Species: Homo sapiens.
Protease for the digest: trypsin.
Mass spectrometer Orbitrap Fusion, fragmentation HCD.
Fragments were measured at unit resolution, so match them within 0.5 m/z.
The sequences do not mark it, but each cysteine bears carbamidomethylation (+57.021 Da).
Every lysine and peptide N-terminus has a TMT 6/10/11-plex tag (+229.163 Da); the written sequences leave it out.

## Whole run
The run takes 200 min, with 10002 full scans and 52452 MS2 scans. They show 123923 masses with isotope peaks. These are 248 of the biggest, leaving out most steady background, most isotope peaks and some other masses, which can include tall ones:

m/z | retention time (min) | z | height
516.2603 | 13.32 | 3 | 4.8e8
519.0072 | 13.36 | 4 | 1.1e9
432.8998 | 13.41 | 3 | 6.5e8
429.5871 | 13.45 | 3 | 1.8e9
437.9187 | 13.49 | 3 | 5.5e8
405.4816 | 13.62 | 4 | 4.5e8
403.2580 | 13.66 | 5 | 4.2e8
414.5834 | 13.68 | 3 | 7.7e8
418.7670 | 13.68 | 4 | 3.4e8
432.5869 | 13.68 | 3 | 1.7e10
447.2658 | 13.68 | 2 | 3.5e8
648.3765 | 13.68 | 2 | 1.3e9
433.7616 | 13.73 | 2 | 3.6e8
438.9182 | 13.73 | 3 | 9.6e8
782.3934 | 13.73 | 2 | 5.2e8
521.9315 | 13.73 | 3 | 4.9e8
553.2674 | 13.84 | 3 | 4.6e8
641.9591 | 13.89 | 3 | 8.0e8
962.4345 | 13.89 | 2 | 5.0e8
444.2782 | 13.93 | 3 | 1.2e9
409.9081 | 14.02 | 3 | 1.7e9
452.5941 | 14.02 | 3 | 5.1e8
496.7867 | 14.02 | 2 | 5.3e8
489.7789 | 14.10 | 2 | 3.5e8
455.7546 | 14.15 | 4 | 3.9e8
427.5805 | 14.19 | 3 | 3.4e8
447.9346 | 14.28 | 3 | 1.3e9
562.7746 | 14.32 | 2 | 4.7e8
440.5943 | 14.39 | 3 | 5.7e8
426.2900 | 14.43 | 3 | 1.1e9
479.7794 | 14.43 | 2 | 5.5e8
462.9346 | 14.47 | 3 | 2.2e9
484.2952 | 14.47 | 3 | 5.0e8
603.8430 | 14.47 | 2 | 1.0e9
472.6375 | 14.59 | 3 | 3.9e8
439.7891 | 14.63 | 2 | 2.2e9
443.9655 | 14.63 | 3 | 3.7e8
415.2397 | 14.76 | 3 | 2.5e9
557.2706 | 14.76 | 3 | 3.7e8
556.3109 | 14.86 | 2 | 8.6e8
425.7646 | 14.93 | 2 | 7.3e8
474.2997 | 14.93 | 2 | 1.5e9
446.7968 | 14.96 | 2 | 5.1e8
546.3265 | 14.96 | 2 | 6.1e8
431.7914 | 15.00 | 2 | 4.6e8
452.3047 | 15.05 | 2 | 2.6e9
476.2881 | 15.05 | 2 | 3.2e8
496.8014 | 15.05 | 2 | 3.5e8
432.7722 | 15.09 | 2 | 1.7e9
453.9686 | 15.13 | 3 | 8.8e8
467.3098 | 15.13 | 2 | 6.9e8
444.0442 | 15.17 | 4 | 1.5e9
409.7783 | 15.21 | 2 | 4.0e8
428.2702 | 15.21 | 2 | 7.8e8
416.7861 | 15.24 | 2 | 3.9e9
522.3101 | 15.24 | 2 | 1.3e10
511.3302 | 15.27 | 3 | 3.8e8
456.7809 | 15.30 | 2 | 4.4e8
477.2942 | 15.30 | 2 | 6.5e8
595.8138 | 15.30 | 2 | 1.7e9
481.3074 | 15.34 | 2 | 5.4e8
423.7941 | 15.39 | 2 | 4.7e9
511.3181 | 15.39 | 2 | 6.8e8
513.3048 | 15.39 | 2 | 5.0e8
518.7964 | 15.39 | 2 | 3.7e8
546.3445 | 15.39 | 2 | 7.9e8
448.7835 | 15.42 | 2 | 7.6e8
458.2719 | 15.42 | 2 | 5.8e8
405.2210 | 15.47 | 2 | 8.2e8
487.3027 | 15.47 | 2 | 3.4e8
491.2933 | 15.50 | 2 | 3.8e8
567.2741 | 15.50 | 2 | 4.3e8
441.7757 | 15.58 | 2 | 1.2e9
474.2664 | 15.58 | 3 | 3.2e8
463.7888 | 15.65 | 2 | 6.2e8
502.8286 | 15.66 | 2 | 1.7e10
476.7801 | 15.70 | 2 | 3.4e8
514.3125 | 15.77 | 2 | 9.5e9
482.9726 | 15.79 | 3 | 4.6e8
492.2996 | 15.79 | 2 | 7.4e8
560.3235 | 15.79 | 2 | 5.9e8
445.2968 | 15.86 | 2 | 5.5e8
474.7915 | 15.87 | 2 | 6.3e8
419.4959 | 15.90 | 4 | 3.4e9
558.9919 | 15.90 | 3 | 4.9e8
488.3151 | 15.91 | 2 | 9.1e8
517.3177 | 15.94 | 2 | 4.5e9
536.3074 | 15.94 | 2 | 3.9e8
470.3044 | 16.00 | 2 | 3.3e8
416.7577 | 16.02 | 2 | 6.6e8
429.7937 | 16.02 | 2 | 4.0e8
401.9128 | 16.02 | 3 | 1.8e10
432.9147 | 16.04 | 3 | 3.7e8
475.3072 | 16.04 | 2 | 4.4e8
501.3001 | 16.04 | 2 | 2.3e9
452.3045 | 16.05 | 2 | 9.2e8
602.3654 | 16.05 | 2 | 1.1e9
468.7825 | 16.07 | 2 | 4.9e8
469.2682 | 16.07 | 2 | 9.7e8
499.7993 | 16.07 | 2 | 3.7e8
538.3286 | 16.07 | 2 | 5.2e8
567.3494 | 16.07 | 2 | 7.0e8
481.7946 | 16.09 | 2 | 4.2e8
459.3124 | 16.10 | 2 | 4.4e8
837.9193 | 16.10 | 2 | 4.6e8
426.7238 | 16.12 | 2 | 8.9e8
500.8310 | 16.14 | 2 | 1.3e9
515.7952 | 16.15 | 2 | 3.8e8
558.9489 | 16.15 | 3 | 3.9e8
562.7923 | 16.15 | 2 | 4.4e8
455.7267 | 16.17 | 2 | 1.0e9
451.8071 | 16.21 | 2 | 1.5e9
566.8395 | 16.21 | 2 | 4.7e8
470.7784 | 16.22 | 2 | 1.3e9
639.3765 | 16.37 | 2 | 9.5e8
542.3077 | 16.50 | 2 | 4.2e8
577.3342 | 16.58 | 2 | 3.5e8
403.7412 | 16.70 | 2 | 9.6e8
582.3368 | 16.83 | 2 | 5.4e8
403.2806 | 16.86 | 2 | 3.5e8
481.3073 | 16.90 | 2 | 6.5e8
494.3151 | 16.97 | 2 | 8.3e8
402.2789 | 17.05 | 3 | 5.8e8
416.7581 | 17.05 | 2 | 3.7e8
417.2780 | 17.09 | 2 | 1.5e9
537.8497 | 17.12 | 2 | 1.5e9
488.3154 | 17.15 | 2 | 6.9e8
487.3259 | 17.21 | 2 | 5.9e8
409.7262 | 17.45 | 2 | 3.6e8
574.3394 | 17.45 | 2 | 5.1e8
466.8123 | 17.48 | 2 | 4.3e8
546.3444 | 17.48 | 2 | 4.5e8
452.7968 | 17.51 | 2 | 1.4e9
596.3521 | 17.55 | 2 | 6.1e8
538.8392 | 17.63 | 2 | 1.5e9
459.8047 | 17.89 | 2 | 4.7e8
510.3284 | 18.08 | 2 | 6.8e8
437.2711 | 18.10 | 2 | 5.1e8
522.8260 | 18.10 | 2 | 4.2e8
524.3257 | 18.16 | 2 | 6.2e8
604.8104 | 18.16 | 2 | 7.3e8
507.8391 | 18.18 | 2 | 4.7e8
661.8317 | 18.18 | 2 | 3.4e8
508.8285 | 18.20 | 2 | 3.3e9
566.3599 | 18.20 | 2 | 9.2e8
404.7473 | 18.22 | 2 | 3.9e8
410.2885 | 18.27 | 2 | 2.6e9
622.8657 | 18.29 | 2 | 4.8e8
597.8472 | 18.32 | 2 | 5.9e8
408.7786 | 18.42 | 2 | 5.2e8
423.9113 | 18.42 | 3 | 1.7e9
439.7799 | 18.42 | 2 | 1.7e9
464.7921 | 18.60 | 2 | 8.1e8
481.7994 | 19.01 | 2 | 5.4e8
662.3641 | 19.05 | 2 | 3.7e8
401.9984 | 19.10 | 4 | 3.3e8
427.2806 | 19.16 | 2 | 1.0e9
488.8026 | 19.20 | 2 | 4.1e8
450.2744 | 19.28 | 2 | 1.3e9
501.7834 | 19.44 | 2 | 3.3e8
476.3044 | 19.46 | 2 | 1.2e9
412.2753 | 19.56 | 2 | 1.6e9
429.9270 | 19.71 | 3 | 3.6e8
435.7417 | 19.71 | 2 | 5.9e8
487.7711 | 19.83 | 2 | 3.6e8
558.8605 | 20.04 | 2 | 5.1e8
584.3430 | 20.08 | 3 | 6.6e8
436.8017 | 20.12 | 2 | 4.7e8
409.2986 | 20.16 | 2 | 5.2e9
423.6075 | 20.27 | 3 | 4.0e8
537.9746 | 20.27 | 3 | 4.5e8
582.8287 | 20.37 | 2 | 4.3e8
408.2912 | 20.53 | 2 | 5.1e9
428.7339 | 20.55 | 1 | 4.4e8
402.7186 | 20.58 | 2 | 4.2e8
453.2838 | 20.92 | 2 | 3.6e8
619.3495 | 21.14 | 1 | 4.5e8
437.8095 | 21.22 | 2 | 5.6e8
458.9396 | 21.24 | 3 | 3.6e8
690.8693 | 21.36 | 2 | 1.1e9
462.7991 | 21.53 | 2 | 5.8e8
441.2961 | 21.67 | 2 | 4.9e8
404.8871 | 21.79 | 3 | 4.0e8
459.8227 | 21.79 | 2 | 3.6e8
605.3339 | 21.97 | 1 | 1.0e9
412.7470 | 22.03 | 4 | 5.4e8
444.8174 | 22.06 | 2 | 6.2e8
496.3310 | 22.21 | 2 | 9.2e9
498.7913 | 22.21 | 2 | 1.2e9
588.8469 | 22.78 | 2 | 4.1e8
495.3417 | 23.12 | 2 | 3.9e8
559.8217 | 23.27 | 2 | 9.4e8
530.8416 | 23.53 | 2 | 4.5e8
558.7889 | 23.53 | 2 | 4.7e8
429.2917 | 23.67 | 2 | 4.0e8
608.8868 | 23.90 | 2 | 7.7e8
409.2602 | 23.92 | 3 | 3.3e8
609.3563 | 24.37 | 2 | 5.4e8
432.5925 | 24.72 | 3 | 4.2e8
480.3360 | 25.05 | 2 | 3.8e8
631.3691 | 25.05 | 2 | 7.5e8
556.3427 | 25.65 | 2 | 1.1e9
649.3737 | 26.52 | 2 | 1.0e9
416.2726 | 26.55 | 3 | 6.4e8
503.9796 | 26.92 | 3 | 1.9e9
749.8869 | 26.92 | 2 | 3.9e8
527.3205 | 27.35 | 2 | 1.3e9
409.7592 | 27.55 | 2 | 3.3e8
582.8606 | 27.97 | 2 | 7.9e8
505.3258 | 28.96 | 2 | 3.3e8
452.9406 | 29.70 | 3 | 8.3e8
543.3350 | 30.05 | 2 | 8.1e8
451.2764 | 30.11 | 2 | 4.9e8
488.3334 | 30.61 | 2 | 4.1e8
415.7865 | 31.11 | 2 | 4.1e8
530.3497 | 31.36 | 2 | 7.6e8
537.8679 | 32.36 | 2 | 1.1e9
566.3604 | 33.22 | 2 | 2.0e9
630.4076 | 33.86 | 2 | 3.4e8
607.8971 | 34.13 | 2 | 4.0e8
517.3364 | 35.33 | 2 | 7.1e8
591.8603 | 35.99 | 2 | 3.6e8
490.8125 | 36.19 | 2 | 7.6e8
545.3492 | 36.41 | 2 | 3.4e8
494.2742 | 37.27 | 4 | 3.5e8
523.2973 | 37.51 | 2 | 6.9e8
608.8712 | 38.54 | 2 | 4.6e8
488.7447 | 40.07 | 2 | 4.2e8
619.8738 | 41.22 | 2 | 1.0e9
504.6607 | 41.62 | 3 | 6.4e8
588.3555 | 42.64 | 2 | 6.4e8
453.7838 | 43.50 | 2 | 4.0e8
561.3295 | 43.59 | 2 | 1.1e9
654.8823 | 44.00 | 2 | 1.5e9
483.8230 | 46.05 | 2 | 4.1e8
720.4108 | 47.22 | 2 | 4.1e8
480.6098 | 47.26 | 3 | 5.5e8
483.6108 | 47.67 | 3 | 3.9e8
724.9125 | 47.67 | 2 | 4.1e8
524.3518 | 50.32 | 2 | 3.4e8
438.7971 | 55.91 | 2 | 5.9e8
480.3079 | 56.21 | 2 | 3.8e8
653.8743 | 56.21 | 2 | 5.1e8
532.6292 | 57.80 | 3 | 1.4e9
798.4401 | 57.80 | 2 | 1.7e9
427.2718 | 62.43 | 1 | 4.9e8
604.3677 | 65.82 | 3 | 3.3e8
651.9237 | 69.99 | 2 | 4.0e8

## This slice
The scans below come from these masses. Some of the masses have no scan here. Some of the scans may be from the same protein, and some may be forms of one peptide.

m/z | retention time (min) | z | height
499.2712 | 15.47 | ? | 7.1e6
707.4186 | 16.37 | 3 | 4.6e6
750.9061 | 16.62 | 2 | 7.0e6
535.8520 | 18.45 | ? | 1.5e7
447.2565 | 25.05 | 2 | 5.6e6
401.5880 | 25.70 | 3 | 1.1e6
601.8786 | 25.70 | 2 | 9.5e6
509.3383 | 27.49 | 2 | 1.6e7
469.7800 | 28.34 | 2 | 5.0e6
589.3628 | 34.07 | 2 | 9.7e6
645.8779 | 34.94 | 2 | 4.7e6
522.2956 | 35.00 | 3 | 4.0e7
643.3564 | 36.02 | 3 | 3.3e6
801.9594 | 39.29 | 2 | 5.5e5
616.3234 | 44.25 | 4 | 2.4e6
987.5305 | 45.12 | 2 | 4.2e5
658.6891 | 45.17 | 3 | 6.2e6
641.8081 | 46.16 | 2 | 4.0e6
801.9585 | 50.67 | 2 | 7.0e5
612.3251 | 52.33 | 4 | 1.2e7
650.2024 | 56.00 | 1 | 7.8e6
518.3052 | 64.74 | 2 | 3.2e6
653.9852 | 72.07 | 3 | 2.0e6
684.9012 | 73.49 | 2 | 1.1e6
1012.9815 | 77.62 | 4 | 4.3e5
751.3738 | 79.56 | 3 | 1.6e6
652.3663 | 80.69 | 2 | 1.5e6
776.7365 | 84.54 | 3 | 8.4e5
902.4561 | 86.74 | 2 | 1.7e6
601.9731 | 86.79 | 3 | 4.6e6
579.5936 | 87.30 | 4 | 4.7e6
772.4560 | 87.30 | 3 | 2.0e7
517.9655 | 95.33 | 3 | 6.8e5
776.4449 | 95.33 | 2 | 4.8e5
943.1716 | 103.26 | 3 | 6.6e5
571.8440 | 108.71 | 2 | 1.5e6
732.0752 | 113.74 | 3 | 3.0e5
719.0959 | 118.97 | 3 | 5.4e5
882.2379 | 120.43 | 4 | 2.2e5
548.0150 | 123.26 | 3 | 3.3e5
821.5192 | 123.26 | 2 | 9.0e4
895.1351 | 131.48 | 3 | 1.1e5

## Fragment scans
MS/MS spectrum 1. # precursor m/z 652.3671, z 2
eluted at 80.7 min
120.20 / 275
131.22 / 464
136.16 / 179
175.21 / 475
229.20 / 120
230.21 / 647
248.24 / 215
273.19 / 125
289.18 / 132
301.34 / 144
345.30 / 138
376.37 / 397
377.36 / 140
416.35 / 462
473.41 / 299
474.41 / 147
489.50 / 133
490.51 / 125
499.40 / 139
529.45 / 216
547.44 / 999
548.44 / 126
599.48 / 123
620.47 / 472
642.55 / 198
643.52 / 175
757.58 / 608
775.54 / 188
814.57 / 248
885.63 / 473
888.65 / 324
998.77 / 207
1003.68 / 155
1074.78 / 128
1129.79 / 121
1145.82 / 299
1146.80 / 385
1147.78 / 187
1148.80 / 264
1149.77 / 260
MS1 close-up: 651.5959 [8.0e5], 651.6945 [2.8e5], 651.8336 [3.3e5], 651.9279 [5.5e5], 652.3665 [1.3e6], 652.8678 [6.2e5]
Proposed peptide: ADILDGALMR (99%)
Peaks accounted for:
175.21  y1
289.18  y2-NH3
301.34  b1
416.35  b2
473.41  y4-NH3
529.45  b3
547.44  y5
548.44  y5 isotope
642.55  b4
757.58  b5
775.54  y7
814.57  b6
885.63  b7
888.65  y8
998.77  b8
1003.68  y9
1129.79  b9

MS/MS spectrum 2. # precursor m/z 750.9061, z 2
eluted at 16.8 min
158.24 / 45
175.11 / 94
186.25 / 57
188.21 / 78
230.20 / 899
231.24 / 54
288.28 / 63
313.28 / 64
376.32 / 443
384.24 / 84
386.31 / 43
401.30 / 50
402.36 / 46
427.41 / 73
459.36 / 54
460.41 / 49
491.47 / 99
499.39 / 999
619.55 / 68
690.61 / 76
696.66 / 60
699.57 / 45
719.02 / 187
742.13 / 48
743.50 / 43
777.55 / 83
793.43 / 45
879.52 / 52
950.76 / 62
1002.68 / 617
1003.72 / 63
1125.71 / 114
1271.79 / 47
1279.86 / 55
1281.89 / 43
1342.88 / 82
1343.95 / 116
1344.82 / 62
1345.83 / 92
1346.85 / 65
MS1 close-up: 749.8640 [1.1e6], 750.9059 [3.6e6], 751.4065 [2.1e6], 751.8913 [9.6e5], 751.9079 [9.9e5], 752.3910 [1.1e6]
Proposed peptide: PGDPQSAQDK (99%)
Peaks accounted for:
376.32  y1
384.24  b2
491.47  y2
499.39  b3
619.55  y3
690.61  y4
696.66  a5
742.13  precursor-H2O++
777.55  y5
793.43  b6-H2O
1002.68  y7
1003.72  y7 isotope
1125.71  b9

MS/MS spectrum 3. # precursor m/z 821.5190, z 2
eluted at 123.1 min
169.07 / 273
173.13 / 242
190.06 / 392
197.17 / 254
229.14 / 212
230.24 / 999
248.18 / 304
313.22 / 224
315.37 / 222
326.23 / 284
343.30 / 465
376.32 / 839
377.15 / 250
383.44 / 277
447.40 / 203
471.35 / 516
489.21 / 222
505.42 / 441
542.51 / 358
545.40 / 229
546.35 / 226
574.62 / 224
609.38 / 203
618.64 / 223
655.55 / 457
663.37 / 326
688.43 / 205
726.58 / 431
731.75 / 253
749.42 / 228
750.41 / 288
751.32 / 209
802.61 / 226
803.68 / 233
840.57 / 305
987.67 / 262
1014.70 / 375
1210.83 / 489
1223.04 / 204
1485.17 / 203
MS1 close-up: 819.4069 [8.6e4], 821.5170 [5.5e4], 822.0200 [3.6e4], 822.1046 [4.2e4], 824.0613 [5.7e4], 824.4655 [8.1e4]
Proposed peptide: LQALANALLEK (99%)
Peaks accounted for:
315.37  a1
343.30  b1
376.32  y1
377.15  y1 isotope
471.35  b2
505.42  y2
542.51  b3
618.64  y3
655.55  b4
726.58  b5
731.75  y4
802.61  y5
840.57  b6
987.67  y7

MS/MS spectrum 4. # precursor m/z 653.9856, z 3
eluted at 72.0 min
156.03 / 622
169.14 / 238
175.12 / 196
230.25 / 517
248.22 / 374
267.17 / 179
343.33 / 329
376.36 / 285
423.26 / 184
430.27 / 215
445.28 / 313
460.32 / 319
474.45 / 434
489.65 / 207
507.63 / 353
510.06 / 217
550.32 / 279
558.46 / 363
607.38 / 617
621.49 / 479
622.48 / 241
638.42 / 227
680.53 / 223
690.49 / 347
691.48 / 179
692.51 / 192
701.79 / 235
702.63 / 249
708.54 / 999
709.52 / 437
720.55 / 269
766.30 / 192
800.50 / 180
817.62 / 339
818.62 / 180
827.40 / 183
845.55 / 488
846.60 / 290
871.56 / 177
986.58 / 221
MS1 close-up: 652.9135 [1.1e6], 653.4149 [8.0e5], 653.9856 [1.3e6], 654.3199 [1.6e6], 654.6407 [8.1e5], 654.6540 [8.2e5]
Proposed peptide: LMFSHPAFNQLCEH (99%)
Peaks accounted for:
156.03  y1
267.17  y2-H2O
343.33  b1
423.26  b5++
445.28  y3
474.45  b2 or y7++
507.63  b7++
510.06  y8++
558.46  y9++ or y4
621.49  b3
622.48  b3 isotope
680.53  a4
690.49  b4-H2O
691.48  b4-H2O isotope
701.79  b10++
708.54  b4
709.52  b4 isotope
800.50  y6
845.55  b5
846.60  b5 isotope

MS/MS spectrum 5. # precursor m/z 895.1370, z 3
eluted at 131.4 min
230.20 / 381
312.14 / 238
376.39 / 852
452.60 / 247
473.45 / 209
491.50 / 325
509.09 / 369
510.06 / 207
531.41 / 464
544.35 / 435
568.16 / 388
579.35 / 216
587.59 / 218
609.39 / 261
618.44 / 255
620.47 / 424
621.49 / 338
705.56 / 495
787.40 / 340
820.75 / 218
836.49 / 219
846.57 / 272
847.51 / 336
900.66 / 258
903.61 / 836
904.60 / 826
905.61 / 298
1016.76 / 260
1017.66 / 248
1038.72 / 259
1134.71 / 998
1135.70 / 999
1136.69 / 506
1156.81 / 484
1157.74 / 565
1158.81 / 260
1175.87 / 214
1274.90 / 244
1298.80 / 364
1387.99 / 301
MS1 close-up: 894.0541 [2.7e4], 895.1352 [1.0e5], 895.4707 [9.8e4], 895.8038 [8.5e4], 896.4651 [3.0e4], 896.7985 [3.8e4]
Proposed peptide: SVN(deam)SLDGLASVLYPGCDTLDK (95%)
Peaks accounted for:
376.39  y1
452.60  b7++
473.45  y2-H2O
491.50  y2
531.41  b3
568.16  y8++
618.44  b4
705.56  y4
820.75  y5
846.57  b6
903.61  b7
1016.76  b8
1134.71  y8

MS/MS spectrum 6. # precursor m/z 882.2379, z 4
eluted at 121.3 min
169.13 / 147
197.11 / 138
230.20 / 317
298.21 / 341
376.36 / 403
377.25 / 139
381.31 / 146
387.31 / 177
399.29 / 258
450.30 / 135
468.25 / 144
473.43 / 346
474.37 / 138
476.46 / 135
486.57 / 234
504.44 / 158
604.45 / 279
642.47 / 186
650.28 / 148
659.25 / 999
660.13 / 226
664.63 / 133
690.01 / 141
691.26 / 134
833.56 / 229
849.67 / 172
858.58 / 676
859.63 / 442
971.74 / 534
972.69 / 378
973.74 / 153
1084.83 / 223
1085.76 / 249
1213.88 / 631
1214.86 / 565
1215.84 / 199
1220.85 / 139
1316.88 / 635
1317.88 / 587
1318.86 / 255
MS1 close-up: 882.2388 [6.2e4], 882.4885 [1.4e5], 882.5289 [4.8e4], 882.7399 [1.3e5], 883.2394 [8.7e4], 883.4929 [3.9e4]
Proposed peptide: LGLESEILEPSITPVTSTIPPTSTSNQQK (90%)
Peaks accounted for:
376.36  y1
377.25  y1 isotope
468.25  y6++
486.57  b7++ or y2-H2O
504.44  y2
642.47  b4
659.25  y10++
833.56  y5
858.58  b6
859.63  b6 isotope
971.74  b7
972.69  b7 isotope
1084.83  b8
1213.88  b9
1214.86  b9 isotope
1316.88  y10
1317.88  y10 isotope

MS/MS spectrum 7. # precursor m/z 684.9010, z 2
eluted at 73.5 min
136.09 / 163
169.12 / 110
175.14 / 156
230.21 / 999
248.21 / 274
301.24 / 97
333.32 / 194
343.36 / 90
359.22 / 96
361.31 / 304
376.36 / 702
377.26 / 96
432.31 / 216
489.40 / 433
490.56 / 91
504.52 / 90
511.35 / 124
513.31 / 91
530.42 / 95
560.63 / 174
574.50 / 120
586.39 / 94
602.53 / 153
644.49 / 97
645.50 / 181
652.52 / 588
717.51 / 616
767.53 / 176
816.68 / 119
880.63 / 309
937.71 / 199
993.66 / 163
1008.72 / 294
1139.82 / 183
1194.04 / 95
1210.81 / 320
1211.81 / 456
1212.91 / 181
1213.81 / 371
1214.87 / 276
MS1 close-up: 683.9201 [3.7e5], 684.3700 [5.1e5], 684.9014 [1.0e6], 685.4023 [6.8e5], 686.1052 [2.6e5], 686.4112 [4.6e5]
Proposed peptide: MAGLDYLK (99%)
Peaks accounted for:
136.09  imm(Y)
333.32  a1
361.31  b1
376.36  y1
377.26  y1 isotope
432.31  b2
489.40  b3 or y2
574.50  a4
602.53  b4
652.52  y3
717.51  b5
767.53  y4
880.63  y5
937.71  y6
993.66  b7
1008.72  y7

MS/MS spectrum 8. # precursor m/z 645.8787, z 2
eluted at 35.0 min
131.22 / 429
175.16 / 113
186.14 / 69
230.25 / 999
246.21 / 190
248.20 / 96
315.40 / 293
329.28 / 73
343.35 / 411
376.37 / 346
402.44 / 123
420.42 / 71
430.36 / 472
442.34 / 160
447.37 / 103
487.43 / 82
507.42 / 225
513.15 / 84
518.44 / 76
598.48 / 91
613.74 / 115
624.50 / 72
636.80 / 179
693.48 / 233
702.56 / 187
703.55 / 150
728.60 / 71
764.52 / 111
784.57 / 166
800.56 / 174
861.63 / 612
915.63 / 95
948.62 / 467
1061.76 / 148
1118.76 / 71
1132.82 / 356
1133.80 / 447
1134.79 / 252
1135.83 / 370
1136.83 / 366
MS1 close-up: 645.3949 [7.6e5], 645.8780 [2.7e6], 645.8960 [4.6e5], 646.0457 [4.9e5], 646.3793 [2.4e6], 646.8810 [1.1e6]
Proposed peptide: LSPAGEMK (99%)
Peaks accounted for:
315.40  a1
343.35  b1
376.37  y1
402.44  a2
430.36  b2
507.42  y2
598.48  b4
636.80  precursor-H2O++
693.48  y4
764.52  y5
784.57  b6
861.63  y6
915.63  b7
948.62  y7

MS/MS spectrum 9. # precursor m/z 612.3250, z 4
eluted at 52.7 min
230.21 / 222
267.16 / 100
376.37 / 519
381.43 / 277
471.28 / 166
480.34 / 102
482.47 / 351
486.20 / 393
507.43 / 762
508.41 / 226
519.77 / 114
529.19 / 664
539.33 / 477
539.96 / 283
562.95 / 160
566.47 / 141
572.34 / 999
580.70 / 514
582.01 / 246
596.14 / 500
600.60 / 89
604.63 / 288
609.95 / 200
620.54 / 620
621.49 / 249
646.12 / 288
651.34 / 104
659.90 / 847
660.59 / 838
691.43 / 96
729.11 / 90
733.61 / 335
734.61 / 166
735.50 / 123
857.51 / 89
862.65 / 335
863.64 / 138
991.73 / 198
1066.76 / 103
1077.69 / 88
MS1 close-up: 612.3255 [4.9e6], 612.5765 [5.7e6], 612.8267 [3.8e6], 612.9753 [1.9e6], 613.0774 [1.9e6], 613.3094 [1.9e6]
Proposed peptide: RPYDSDNLQHEELLMK (99%)
Peaks accounted for:
376.37  y1
381.43  b4++
482.47  b6++
486.20  b10+++
507.43  y2
508.41  y2 isotope
529.19  b11+++
539.33  b7++
562.95  y12+++
572.34  b12+++
596.14  b8++
609.95  b13+++
620.54  y3
621.49  y3 isotope
659.90  b9++
691.43  b15+++
733.61  y4
734.61  y4 isotope
857.51  b12++
862.65  y5
863.64  y5 isotope
991.73  y6
1077.69  b7

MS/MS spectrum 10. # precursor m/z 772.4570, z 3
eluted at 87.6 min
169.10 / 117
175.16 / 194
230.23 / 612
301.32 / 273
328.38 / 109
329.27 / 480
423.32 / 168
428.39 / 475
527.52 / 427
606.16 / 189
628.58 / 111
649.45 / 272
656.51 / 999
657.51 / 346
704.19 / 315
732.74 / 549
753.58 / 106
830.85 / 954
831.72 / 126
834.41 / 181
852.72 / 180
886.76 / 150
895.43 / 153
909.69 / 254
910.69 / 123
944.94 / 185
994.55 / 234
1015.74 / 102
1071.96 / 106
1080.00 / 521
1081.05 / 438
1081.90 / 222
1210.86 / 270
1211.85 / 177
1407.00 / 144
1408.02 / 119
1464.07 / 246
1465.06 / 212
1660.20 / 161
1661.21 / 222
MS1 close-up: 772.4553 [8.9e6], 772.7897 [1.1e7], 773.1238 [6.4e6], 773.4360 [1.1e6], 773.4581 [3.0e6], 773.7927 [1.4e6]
Proposed peptide: VVVEPVGPVGFKPETFR (99%)
Peaks accounted for:
175.16  y1
301.32  a1
329.27  b1
423.32  y3
428.39  b2
527.52  b3
606.16  y8++
628.58  a4
649.45  y5
656.51  b4
657.51  b4 isotope
704.19  y10++
732.74  y11++
753.58  b5
830.85  y13++
834.41  b12++
852.72  b6
895.43  y14++
909.69  b7
910.69  b7 isotope
944.94  y15++
994.55  y16++
1210.86  y8
1211.85  y8 isotope
1407.00  y10
1408.02  y10 isotope
1464.07  y11
1465.06  y11 isotope
1660.20  y13

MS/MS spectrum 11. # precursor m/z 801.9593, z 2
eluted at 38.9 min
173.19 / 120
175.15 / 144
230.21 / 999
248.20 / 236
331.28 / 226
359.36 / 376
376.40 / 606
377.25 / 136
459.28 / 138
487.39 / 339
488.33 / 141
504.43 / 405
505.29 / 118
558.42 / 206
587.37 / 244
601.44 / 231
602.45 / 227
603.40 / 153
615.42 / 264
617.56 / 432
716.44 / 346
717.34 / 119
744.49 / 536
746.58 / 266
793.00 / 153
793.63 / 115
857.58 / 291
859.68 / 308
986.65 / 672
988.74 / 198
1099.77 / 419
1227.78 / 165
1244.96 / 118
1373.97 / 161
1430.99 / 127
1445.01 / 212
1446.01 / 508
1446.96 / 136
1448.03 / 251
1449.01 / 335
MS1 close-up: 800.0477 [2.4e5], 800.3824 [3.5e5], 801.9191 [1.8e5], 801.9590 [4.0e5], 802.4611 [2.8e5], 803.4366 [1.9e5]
Proposed peptide: EQQEIELQK (99%)
Peaks accounted for:
331.28  a1
359.36  b1
376.40  y1
377.25  y1 isotope
459.28  a2
487.39  b2
488.33  b2 isotope
504.43  y2
505.29  y2 isotope
587.37  a3
615.42  b3
617.56  y3
744.49  b4
746.58  y4
793.00  precursor-H2O++
857.58  b5
859.68  y5
986.65  b6
988.74  y6
1099.77  b7
1227.78  b8
1244.96  y8

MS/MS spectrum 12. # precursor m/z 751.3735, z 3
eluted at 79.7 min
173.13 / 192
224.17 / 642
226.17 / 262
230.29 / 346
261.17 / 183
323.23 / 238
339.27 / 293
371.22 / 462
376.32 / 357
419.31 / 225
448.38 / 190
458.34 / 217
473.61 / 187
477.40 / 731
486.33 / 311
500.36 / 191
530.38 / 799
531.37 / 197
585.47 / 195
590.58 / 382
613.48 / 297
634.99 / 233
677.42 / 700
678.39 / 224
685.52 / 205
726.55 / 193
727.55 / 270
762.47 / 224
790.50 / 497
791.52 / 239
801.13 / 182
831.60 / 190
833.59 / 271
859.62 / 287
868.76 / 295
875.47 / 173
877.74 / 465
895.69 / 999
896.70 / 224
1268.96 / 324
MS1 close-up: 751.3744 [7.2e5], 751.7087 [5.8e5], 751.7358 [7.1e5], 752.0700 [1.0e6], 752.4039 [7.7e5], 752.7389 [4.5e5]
Proposed peptide: DGQM(ox)LPGEDEPLHALVTAN (55%)
Peaks accounted for:
339.27  b4++
500.36  y5-NH3
530.38  b3
531.37  b3 isotope
590.58  y11++
677.42  b4
678.39  b4 isotope
762.47  a5
790.50  b5
791.52  b5 isotope
859.62  b14-H2O++ or a6
868.76  b14++

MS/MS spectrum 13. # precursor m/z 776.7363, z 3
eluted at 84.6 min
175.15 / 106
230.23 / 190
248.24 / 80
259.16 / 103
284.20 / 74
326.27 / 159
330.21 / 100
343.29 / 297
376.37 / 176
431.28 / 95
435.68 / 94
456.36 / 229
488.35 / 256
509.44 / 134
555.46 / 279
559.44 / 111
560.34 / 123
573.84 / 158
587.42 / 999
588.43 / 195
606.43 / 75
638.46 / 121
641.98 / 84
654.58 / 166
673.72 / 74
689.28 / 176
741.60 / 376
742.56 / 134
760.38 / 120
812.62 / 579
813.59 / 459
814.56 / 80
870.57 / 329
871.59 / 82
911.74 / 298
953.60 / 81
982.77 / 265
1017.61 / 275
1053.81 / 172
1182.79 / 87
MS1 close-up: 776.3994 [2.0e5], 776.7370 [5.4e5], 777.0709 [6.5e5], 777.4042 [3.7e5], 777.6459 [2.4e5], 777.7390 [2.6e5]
Proposed peptide: EEVPEGM(ox)EEAAVASVVLPAR (99%)
Peaks accounted for:
175.15  y1
326.27  y3-NH3
343.29  y3
456.36  y4
488.35  b2
509.44  b7++
555.46  y5
559.44  a3
573.84  b8++
587.42  b3
588.43  b3 isotope
638.46  b9++
654.58  y6
673.72  b10++
741.60  y7
742.56  y7 isotope
812.62  y8
870.57  b6
911.74  y9
982.77  y10
1017.61  b7
1053.81  y11
1182.79  y12

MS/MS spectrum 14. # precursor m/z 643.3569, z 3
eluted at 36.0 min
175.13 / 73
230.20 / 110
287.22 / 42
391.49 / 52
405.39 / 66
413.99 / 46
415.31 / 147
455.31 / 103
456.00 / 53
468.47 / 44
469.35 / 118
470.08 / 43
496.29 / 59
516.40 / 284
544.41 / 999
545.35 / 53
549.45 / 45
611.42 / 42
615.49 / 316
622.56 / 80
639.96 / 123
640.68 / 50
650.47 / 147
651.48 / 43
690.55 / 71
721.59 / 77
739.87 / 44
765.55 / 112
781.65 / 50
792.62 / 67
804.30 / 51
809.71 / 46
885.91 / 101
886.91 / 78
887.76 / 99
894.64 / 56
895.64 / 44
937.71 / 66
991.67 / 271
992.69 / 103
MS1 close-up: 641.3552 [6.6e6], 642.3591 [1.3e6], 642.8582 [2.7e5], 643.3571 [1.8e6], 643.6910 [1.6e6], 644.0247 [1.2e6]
Proposed peptide: VRPGVAQPEDTVQFR (99%)
Peaks accounted for:
175.13  y1
405.39  b6++
468.47  b2-NH3
469.35  b7++
496.29  y8++
549.45  y4
622.56  b4-NH3
639.96  b10++
650.47  y5
651.48  y5 isotope
690.55  b11++
721.59  b5-NH3
765.55  y6
781.65  a6
792.62  b6-NH3
804.30  b13++
809.71  b6
894.64  y7
937.71  b7
991.67  y8
992.69  y8 isotope

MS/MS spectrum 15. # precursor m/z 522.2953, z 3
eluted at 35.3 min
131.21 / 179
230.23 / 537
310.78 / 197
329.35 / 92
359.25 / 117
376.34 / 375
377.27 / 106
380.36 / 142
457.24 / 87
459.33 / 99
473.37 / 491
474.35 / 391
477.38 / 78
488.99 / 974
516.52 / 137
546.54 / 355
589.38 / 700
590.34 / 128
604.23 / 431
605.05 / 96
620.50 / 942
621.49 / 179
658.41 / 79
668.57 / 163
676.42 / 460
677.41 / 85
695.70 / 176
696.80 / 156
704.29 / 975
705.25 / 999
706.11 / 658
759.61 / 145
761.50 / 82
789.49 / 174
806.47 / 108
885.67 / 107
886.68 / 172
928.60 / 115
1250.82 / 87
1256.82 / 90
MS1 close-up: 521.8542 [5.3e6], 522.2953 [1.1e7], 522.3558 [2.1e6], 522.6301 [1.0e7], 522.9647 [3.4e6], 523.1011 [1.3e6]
Proposed peptide: EDDSIRPFK (99%)
Peaks accounted for:
310.78  y3++
376.34  y1
377.27  y1 isotope
473.37  b6++
488.99  y6++
516.52  precursor-H2O+++
546.54  y7++
589.38  b3
590.34  b3 isotope
604.23  y8++
620.50  y3
621.49  y3 isotope
658.41  b4-H2O
676.42  b4
677.41  b4 isotope
759.61  y4-NH3
761.50  a5
789.49  b5
928.60  b6-NH3

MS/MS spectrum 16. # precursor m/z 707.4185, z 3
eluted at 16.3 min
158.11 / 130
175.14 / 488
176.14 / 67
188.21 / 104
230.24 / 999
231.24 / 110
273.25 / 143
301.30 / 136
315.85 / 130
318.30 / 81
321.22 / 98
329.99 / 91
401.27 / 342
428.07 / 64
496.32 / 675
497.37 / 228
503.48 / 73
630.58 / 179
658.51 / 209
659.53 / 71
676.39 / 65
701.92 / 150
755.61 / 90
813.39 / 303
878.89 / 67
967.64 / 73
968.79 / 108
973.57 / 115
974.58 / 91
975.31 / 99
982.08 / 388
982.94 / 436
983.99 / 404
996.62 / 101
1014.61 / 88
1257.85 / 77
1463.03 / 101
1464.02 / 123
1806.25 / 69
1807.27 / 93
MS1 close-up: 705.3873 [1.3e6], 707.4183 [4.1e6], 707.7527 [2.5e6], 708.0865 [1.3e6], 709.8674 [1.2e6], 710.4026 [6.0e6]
Proposed peptide: AKPVNSKPDSAYR (99%)
Peaks accounted for:
158.11  y1-NH3
175.14  y1
273.25  a1
301.30  b1
321.22  y2-NH3
329.99  b2++
428.07  b4++
496.32  y4
497.37  y4 isotope
630.58  a2
658.51  b2
659.53  b2 isotope
755.61  b3 or b8++
813.39  b9++
968.79  b5
973.57  b12++
1463.03  y11

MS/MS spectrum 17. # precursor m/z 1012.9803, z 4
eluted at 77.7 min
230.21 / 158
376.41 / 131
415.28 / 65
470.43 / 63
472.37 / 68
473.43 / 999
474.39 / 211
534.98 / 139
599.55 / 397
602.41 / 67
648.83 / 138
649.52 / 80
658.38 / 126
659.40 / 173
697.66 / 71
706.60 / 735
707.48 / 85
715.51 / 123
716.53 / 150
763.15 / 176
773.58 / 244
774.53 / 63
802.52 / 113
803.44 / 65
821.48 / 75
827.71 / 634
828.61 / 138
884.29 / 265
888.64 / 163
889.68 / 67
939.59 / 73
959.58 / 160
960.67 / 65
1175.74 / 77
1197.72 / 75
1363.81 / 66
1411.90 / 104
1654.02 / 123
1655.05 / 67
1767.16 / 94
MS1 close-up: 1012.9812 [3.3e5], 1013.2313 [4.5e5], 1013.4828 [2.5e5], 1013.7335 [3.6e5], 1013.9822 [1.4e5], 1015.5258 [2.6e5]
Proposed peptide: QEVESHEEVDLELPSTENEYVSTSEADGGGEPK (99%)
Peaks accounted for:
376.41  y1
473.43  y2
474.39  y2 isotope
534.98  b7++
599.55  b8++
602.41  y3
648.83  b9++
659.40  y4
706.60  b10++
715.51  b4
716.53  y5
763.15  b11++
773.58  y6
802.52  b5
803.44  b5 isotope
827.71  b12++
884.29  b13++
888.64  y7
889.68  y7 isotope
939.59  b6
959.58  y8
960.67  y8 isotope
1175.74  y10
1197.72  b8
1363.81  y12
1411.90  b10
1654.02  b12
1655.05  b12 isotope
1767.16  b13

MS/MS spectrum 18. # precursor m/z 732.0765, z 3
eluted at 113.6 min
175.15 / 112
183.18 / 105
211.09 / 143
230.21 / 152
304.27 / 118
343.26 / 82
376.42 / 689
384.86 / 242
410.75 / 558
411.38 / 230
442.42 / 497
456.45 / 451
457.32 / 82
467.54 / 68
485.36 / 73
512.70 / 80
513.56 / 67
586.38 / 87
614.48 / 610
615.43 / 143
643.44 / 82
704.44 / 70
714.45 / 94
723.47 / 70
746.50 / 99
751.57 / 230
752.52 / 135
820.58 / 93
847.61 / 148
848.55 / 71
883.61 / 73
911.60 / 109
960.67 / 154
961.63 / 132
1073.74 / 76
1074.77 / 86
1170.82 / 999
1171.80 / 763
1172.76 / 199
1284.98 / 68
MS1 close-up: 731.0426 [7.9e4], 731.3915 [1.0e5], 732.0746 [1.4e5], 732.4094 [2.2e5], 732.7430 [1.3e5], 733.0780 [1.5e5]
Proposed peptide: IAAEHCIPLLTSLLEER (99%)
Peaks accounted for:
175.15  y1
304.27  y2
343.26  b1
376.42  b5++
456.45  b6++
467.54  b3-H2O
485.36  b3
614.48  b4
615.43  b4 isotope
723.47  a5
746.50  y6
751.57  b5
752.52  b5 isotope
847.61  y7
848.55  y7 isotope
883.61  a6
911.60  b6
960.67  y8
1073.74  y9
1170.82  y10
1171.80  y10 isotope

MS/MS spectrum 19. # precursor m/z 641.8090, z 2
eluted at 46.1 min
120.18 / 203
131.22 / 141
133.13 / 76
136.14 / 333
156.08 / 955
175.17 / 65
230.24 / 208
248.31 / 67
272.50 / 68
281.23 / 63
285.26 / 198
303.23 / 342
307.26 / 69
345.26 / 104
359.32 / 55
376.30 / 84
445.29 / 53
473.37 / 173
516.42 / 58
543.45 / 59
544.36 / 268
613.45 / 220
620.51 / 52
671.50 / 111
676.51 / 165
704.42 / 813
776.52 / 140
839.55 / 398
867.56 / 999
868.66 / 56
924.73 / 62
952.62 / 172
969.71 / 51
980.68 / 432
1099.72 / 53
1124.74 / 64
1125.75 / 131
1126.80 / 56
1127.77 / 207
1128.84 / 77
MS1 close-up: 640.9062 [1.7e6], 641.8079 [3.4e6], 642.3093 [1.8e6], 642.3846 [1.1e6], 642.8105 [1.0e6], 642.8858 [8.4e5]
Proposed peptide: DQACYIFH (99%)
Peaks accounted for:
120.18  imm(F)
136.14  imm(Y)
156.08  y1
285.26  y2-H2O
303.23  y2
345.26  b1
445.29  a2
473.37  b2
516.42  a3
544.36  b3
676.51  a4
704.42  b4
867.56  b5
868.66  b5 isotope
952.62  a6
980.68  b6
1099.72  a7
1127.77  b7
1128.84  b7 isotope

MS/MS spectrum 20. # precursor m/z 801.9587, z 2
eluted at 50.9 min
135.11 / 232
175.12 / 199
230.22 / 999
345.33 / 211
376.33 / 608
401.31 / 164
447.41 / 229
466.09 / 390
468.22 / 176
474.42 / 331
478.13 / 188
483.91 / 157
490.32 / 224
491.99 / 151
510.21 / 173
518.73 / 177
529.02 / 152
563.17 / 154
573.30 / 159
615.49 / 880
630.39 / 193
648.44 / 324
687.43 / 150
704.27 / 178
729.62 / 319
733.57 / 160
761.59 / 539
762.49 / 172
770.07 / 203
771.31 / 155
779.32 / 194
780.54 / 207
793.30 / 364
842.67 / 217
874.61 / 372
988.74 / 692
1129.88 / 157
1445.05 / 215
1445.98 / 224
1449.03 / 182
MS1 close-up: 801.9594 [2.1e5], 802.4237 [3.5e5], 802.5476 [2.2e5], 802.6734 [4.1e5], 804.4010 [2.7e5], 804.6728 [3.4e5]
Proposed peptide: EDSSLLNPAAK (98%)
Peaks accounted for:
376.33  y1
447.41  y2
474.42  b2
615.49  y4
630.39  b4-H2O
648.44  b4
729.62  y5
761.59  b5
762.49  b5 isotope
793.30  precursor-H2O++
842.67  y6
874.61  b6
988.74  b7
1129.88  y9

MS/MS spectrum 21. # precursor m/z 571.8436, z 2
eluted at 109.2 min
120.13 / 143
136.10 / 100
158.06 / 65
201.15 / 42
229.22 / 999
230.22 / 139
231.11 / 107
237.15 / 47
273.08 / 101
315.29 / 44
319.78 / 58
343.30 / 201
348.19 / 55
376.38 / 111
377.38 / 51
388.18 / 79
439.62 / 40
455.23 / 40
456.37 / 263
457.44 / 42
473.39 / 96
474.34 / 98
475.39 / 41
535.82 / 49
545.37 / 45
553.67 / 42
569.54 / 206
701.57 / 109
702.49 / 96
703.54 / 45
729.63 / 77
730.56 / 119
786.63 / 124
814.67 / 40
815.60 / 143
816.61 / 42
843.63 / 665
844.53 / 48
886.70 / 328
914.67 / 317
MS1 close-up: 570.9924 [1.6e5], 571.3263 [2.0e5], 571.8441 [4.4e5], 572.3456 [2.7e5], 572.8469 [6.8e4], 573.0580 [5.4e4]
Proposed peptide: LLLCGGAPL (99%)
Peaks accounted for:
229.22  y2
315.29  a1
343.30  b1
456.37  b2
457.44  b2 isotope
569.54  b3
701.57  a4
729.63  b4
786.63  b5
815.60  a6
843.63  b6
844.53  b6 isotope
886.70  a7
914.67  b7

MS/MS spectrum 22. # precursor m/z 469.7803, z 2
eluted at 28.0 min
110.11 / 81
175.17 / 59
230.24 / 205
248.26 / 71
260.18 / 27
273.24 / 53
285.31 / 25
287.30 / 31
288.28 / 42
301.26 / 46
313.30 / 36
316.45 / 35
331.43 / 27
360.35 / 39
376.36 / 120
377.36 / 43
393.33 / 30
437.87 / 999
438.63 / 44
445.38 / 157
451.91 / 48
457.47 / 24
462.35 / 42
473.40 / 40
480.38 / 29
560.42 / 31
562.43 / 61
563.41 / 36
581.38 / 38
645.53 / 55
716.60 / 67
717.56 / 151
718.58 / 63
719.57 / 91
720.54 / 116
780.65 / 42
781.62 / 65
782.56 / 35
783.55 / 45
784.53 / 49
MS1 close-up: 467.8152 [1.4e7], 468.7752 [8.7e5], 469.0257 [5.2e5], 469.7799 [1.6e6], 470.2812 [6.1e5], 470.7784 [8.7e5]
Proposed peptide: not identified

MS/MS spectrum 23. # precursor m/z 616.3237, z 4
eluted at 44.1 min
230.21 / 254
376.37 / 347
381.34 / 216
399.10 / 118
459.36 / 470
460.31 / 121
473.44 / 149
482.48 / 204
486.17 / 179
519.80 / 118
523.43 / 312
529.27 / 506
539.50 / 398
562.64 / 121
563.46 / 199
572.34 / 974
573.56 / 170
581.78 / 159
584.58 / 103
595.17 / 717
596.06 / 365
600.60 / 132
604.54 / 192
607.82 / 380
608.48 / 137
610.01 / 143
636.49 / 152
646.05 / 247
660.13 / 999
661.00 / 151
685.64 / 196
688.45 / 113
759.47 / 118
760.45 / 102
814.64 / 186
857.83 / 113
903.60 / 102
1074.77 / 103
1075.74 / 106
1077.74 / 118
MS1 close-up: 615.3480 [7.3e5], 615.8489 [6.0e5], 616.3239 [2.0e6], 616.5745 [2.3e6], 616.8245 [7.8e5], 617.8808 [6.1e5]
Compared with scan 9, the neutral mass is about 15.99 Da heavier. Shared peaks include that scan's b7++, b9++, b10+++, b11+++, b12++, b12+++, b13+++ and y1. Shifted by that mass: that scan's y2 to 523.43, y3 to 636.49.
Proposed peptide: RPYDSDNLQHEELLM(ox)K (99%)
Peaks accounted for:
376.37  y1
381.34  b4++
482.48  b6++
486.17  b10+++
523.43  y2
529.27  b11+++
539.50  b7++
572.34  b12+++
610.01  b13+++
636.49  y3
660.13  b9++
857.83  b12++
1077.74  b7

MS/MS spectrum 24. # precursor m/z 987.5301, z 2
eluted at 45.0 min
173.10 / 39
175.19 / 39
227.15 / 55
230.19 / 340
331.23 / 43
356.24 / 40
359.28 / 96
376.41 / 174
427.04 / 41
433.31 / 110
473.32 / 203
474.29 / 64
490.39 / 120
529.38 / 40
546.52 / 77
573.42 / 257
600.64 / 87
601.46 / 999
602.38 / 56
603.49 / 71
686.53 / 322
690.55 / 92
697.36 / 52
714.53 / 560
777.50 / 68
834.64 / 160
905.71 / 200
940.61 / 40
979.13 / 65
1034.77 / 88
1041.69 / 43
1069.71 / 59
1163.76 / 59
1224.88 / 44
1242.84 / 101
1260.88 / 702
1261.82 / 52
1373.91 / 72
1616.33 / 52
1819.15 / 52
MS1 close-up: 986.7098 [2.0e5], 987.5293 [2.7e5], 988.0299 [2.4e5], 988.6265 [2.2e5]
Proposed peptide: ENQIPEEAGSSGLGK (99%)
Peaks accounted for:
331.23  a1
359.28  b1
376.41  y1
433.31  y2
473.32  b2
474.29  b2 isotope
529.38  y3-NH3
546.52  y3
573.42  a3
601.46  b3
602.38  b3 isotope
603.49  y4
686.53  a4
690.55  y5
697.36  b4-NH3
714.53  b4
777.50  y6
834.64  y7
905.71  y8
940.61  b6
1034.77  y9
1041.69  a7
1069.71  b7
1163.76  y10
1242.84  y11-H2O
1260.88  y11
1261.82  y11 isotope
1373.91  y12

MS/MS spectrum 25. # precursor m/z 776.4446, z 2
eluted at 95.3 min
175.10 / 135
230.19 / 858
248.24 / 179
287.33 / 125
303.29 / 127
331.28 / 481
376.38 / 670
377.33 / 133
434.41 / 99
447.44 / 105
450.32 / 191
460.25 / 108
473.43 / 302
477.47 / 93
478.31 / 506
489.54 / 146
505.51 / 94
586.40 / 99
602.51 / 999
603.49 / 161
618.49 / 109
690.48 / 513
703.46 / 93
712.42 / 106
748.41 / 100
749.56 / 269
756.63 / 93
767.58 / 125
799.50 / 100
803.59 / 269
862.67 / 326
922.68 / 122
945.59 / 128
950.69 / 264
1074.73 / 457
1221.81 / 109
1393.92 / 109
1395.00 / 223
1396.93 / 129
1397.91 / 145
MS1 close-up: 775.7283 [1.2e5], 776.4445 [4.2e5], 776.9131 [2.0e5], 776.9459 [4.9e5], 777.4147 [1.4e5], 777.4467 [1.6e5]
Proposed peptide: TFPDLFPEK (99%)
Peaks accounted for:
303.29  a1
331.28  b1
376.38  y1
377.33  y1 isotope
450.32  a2
460.25  b2-H2O
478.31  b2
489.54  y6++
505.51  y2
602.51  y3
603.49  y3 isotope
690.48  b4
749.56  y4
767.58  precursor-H2O++
803.59  b5
862.67  y5
922.68  a6
950.69  b6
1074.73  y7
1221.81  y8

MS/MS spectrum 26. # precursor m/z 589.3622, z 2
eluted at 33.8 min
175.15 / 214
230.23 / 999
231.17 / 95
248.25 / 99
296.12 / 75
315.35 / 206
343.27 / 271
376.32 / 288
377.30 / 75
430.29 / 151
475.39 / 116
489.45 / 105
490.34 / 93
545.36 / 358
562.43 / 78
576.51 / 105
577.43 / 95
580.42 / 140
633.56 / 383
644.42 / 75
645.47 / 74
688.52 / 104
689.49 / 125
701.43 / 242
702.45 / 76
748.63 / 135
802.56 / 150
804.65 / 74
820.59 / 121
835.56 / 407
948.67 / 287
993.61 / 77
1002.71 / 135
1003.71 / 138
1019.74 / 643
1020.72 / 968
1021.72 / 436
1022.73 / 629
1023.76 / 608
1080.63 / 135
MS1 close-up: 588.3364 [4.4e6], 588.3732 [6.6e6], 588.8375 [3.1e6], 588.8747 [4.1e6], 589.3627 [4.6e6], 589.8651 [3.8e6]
Proposed peptide: LSDGSLK (99%)
Peaks accounted for:
315.35  a1
343.27  b1
376.32  y1
377.30  y1 isotope
430.29  b2
489.45  y2
545.36  b3
576.51  y3
580.42  precursor-H2O++
633.56  y4
689.49  b5
748.63  y5
802.56  b6
835.56  y6

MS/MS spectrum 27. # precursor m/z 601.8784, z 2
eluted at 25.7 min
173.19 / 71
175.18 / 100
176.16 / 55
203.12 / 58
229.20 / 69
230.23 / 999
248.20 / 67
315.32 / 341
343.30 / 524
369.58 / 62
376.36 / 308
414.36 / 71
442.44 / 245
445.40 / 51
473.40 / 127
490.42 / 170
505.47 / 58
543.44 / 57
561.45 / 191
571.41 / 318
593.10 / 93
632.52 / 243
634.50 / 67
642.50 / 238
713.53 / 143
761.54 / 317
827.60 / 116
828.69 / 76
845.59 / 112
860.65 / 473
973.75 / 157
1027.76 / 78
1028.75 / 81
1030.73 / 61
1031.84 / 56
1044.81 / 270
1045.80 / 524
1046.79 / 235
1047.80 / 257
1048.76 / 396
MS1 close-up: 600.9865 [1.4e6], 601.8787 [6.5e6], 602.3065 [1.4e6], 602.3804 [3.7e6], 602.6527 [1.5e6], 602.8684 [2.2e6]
Proposed peptide: IVEAANK (99%)
Peaks accounted for:
315.32  a1
343.30  b1
376.36  y1
414.36  a2
442.44  b2
473.40  y2-NH3
490.42  y2
561.45  y3
571.41  b3
593.10  precursor-H2O++
632.52  y4
642.50  b4
713.53  b5
761.54  y5
827.60  b6
828.69  b6 isotope
860.65  y6

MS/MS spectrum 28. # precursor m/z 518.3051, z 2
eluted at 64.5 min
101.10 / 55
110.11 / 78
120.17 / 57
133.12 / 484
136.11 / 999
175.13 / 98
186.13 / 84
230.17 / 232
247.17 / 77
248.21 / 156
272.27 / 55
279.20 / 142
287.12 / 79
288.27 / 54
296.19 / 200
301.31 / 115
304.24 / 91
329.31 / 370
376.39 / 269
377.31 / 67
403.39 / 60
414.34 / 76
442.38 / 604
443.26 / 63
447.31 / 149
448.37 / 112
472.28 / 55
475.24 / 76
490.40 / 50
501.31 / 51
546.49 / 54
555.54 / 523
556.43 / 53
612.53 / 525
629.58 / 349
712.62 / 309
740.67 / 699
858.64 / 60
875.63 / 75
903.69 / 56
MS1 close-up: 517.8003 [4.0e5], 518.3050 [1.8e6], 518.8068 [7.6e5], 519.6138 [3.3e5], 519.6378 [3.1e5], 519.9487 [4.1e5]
Proposed peptide: VILGQYN (99%)
Peaks accounted for:
133.12  y1
136.11  imm(Y)
279.20  y2-NH3
296.19  y2
301.31  a1
329.31  b1
414.34  a2
442.38  b2
443.26  b2 isotope
555.54  b3
556.43  b3 isotope
612.53  b4
740.67  b5
875.63  a6
903.69  b6

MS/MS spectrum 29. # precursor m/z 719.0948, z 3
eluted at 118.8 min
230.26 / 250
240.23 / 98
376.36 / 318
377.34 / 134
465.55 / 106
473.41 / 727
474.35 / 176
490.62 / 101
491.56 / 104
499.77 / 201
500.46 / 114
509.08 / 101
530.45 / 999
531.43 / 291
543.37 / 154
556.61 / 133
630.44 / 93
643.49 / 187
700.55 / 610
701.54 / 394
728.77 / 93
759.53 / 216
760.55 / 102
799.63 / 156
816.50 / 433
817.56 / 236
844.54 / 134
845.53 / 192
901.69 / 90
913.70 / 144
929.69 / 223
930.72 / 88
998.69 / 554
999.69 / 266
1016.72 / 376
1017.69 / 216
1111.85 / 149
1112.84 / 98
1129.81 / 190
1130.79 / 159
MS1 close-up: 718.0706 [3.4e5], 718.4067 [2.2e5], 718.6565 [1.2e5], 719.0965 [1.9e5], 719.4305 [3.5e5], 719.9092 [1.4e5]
Proposed peptide: LAESEGLSLLNVGIGPK (99%)
Peaks accounted for:
376.36  y1
473.41  y2
474.35  y2 isotope
509.08  b8++
530.45  y3
531.43  y3 isotope
543.37  b3
556.61  b9-H2O++
630.44  b4
643.49  y4
700.55  y5
728.77  b12++
759.53  b5
760.55  b5 isotope
799.63  y6
816.50  b6
817.56  b6 isotope
913.70  y7
929.69  b7
930.72  b7 isotope
1016.72  b8
1017.69  b8 isotope
1129.81  b9
1130.79  b9 isotope

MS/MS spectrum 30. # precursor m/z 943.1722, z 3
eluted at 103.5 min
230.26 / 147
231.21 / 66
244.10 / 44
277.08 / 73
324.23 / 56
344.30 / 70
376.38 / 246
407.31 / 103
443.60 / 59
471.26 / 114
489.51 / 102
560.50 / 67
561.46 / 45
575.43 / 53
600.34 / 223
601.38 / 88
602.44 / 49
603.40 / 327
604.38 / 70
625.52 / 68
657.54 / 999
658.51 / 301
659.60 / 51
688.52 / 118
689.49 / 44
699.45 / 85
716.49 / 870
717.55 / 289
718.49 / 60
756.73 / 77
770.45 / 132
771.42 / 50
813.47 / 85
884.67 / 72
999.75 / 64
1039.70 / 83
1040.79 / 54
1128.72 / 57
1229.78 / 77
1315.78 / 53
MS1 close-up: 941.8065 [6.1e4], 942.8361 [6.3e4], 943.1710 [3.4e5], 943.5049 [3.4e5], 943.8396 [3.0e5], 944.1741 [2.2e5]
Proposed peptide: NVCLPPEM(ox)EVALTEDQVPALK (99%)
Peaks accounted for:
344.30  b1
376.38  y1
407.31  b5++
489.51  y2
560.50  y3
575.43  a3
603.40  b3
604.38  b3 isotope
657.54  y4
658.51  y4 isotope
688.52  a4
716.49  b4
717.55  b4 isotope
756.73  y5
813.47  b5
884.67  y6
999.75  y7
1039.70  b7
1040.79  b7 isotope
1128.72  y8
1229.78  y9
1315.78  b9

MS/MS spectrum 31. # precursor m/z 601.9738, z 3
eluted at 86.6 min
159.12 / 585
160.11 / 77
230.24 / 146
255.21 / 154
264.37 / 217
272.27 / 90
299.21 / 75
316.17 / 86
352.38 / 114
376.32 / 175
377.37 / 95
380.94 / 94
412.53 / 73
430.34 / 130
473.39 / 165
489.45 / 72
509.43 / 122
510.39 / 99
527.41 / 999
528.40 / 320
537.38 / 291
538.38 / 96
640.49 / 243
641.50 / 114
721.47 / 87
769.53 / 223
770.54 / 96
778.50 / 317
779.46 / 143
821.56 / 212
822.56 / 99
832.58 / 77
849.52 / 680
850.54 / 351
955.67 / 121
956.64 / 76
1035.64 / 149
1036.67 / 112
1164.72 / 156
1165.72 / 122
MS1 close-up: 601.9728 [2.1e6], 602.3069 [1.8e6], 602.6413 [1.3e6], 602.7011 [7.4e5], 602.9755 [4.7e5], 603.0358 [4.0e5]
Proposed peptide: FCPSGAWELPGTPR (99%)
Peaks accounted for:
159.12  imm(W)
255.21  y2-NH3
264.37  y5++
272.27  y2
376.32  y7-H2O++
412.53  y4-H2O
430.34  y4
527.41  y5
528.40  y5 isotope
537.38  b2
538.38  b2 isotope
640.49  y6
641.50  y6 isotope
721.47  b4
769.53  y7
770.54  y7 isotope
778.50  b5
779.46  b5 isotope
821.56  a6
832.58  b6-NH3
849.52  b6
850.54  b6 isotope
955.67  y8
956.64  y8 isotope
1035.64  b7
1036.67  b7 isotope
1164.72  b8
1165.72  b8 isotope

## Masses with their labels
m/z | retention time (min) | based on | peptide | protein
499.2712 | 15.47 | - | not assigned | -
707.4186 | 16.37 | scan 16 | AKPVNSKPDSAYR | ACSL3
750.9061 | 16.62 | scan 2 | PGDPQSAQDK | SF1
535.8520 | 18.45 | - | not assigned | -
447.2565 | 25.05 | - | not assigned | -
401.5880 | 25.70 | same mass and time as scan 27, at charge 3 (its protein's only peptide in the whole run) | IVEAANK | NDUFAF2 (rests on one peptide)
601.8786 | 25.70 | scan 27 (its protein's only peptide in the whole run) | IVEAANK | NDUFAF2 (rests on one peptide)
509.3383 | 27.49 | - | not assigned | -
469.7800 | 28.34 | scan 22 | not assigned | -
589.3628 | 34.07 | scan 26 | LSDGSLK | GTF3C2
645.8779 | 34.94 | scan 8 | LSPAGEMK | BCL2L13
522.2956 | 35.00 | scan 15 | EDDSIRPFK | EPHX1
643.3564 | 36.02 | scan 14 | VRPGVAQPEDTVQFR | MRPL23
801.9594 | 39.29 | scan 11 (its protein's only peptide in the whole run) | EQQEIELQK | KIF16B (rests on one peptide)
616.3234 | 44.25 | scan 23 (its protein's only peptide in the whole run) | RPYDSDNLQHEELLM(ox)K | ELMOD2 (rests on one peptide)
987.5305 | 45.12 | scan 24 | ENQIPEEAGSSGLGK | PCLAF
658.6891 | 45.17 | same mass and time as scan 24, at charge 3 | ENQIPEEAGSSGLGK | PCLAF
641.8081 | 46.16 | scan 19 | DQACYIFH | MRPL37
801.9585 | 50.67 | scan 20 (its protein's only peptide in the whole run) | EDSSLLNPAAK | TAF11 (rests on one peptide)
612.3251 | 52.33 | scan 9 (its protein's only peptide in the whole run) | RPYDSDNLQHEELLMK | ELMOD2 (rests on one peptide)
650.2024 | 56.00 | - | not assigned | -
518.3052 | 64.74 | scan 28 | VILGQYN | ACSL3
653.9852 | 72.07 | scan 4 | LMFSHPAFNQLCEH | FASTKD2
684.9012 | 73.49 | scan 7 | MAGLDYLK | WDR3
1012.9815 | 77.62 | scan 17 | QEVESHEEVDLELPSTENEYVSTSEADGGGEPK | WBP4
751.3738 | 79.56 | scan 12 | DGQM(ox)LPGEDEPLHALVTAN (uncertain) | SF1, if the peptide is right
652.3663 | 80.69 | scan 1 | ADILDGALMR | SPG7
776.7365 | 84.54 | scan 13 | EEVPEGM(ox)EEAAVASVVLPAR | BCL2L13
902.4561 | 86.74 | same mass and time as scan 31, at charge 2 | FCPSGAWELPGTPR | GTF3C2
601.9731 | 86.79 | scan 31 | FCPSGAWELPGTPR | GTF3C2
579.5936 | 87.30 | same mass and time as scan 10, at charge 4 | VVVEPVGPVGFKPETFR | MRPL37
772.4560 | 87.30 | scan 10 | VVVEPVGPVGFKPETFR | MRPL37
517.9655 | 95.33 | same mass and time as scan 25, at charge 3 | TFPDLFPEK | MRPL23
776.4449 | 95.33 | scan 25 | TFPDLFPEK | MRPL23
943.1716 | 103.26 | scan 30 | NVCLPPEM(ox)EVALTEDQVPALK | MAP4
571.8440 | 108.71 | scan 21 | LLLCGGAPL | ACSL3
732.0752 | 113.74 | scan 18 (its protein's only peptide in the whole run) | IAAEHCIPLLTSLLEER | XPO4 (rests on one peptide)
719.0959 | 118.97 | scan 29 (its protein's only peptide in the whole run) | LAESEGLSLLNVGIGPK | MUS81 (rests on one peptide)
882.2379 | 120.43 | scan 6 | LGLESEILEPSITPVTSTIPPTSTSNQQK | WBP4
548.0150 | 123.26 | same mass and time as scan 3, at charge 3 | LQALANALLEK | SPG7
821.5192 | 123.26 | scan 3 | LQALANALLEK | SPG7
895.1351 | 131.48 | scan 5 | SVN(deam)SLDGLASVLYPGCDTLDK | ACSL3

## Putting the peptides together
- Scans 1 and 3: 2 peptides of Mitochondrial inner membrane m-AAA protease component paraplegin (SPG7, Q9UQ90). These scans cover residues 458-467 and 725-735 of its 795 residues.
- Scans 5, 16, 21 and 28: 4 peptides of Fatty acid CoA ligase Acsl3 (ACSL3, O95573). These scans cover residues 57-90, 127-133 and 447-455 of its 720 residues.
- Scans 6 and 17: 2 peptides of WW domain-binding protein 4 (WBP4, O75554). These scans cover residues 83-111 and 302-334 of its 376 residues.
- Scans 8 and 13: 2 peptides of Bcl-2-like protein 13 (BCL2L13, Q9BXK5). These scans cover residues 313-332 and 443-450 of its 485 residues.
- Scans 10 and 19: 2 peptides of Large ribosomal subunit protein mL37 (MRPL37, Q9BZE1). These scans cover residues 101-108 and 396-412 of its 423 residues.
- Scans 14 and 25: 2 peptides of Large ribosomal subunit protein uL23m (MRPL23, Q16540). These scans cover residues 29-43 and 106-114 of its 153 residues.
- Scans 26 and 31: 2 peptides of General transcription factor 3C polypeptide 2 (GTF3C2, Q8WUA4). These scans cover residues 475-488 and 596-602 of its 911 residues.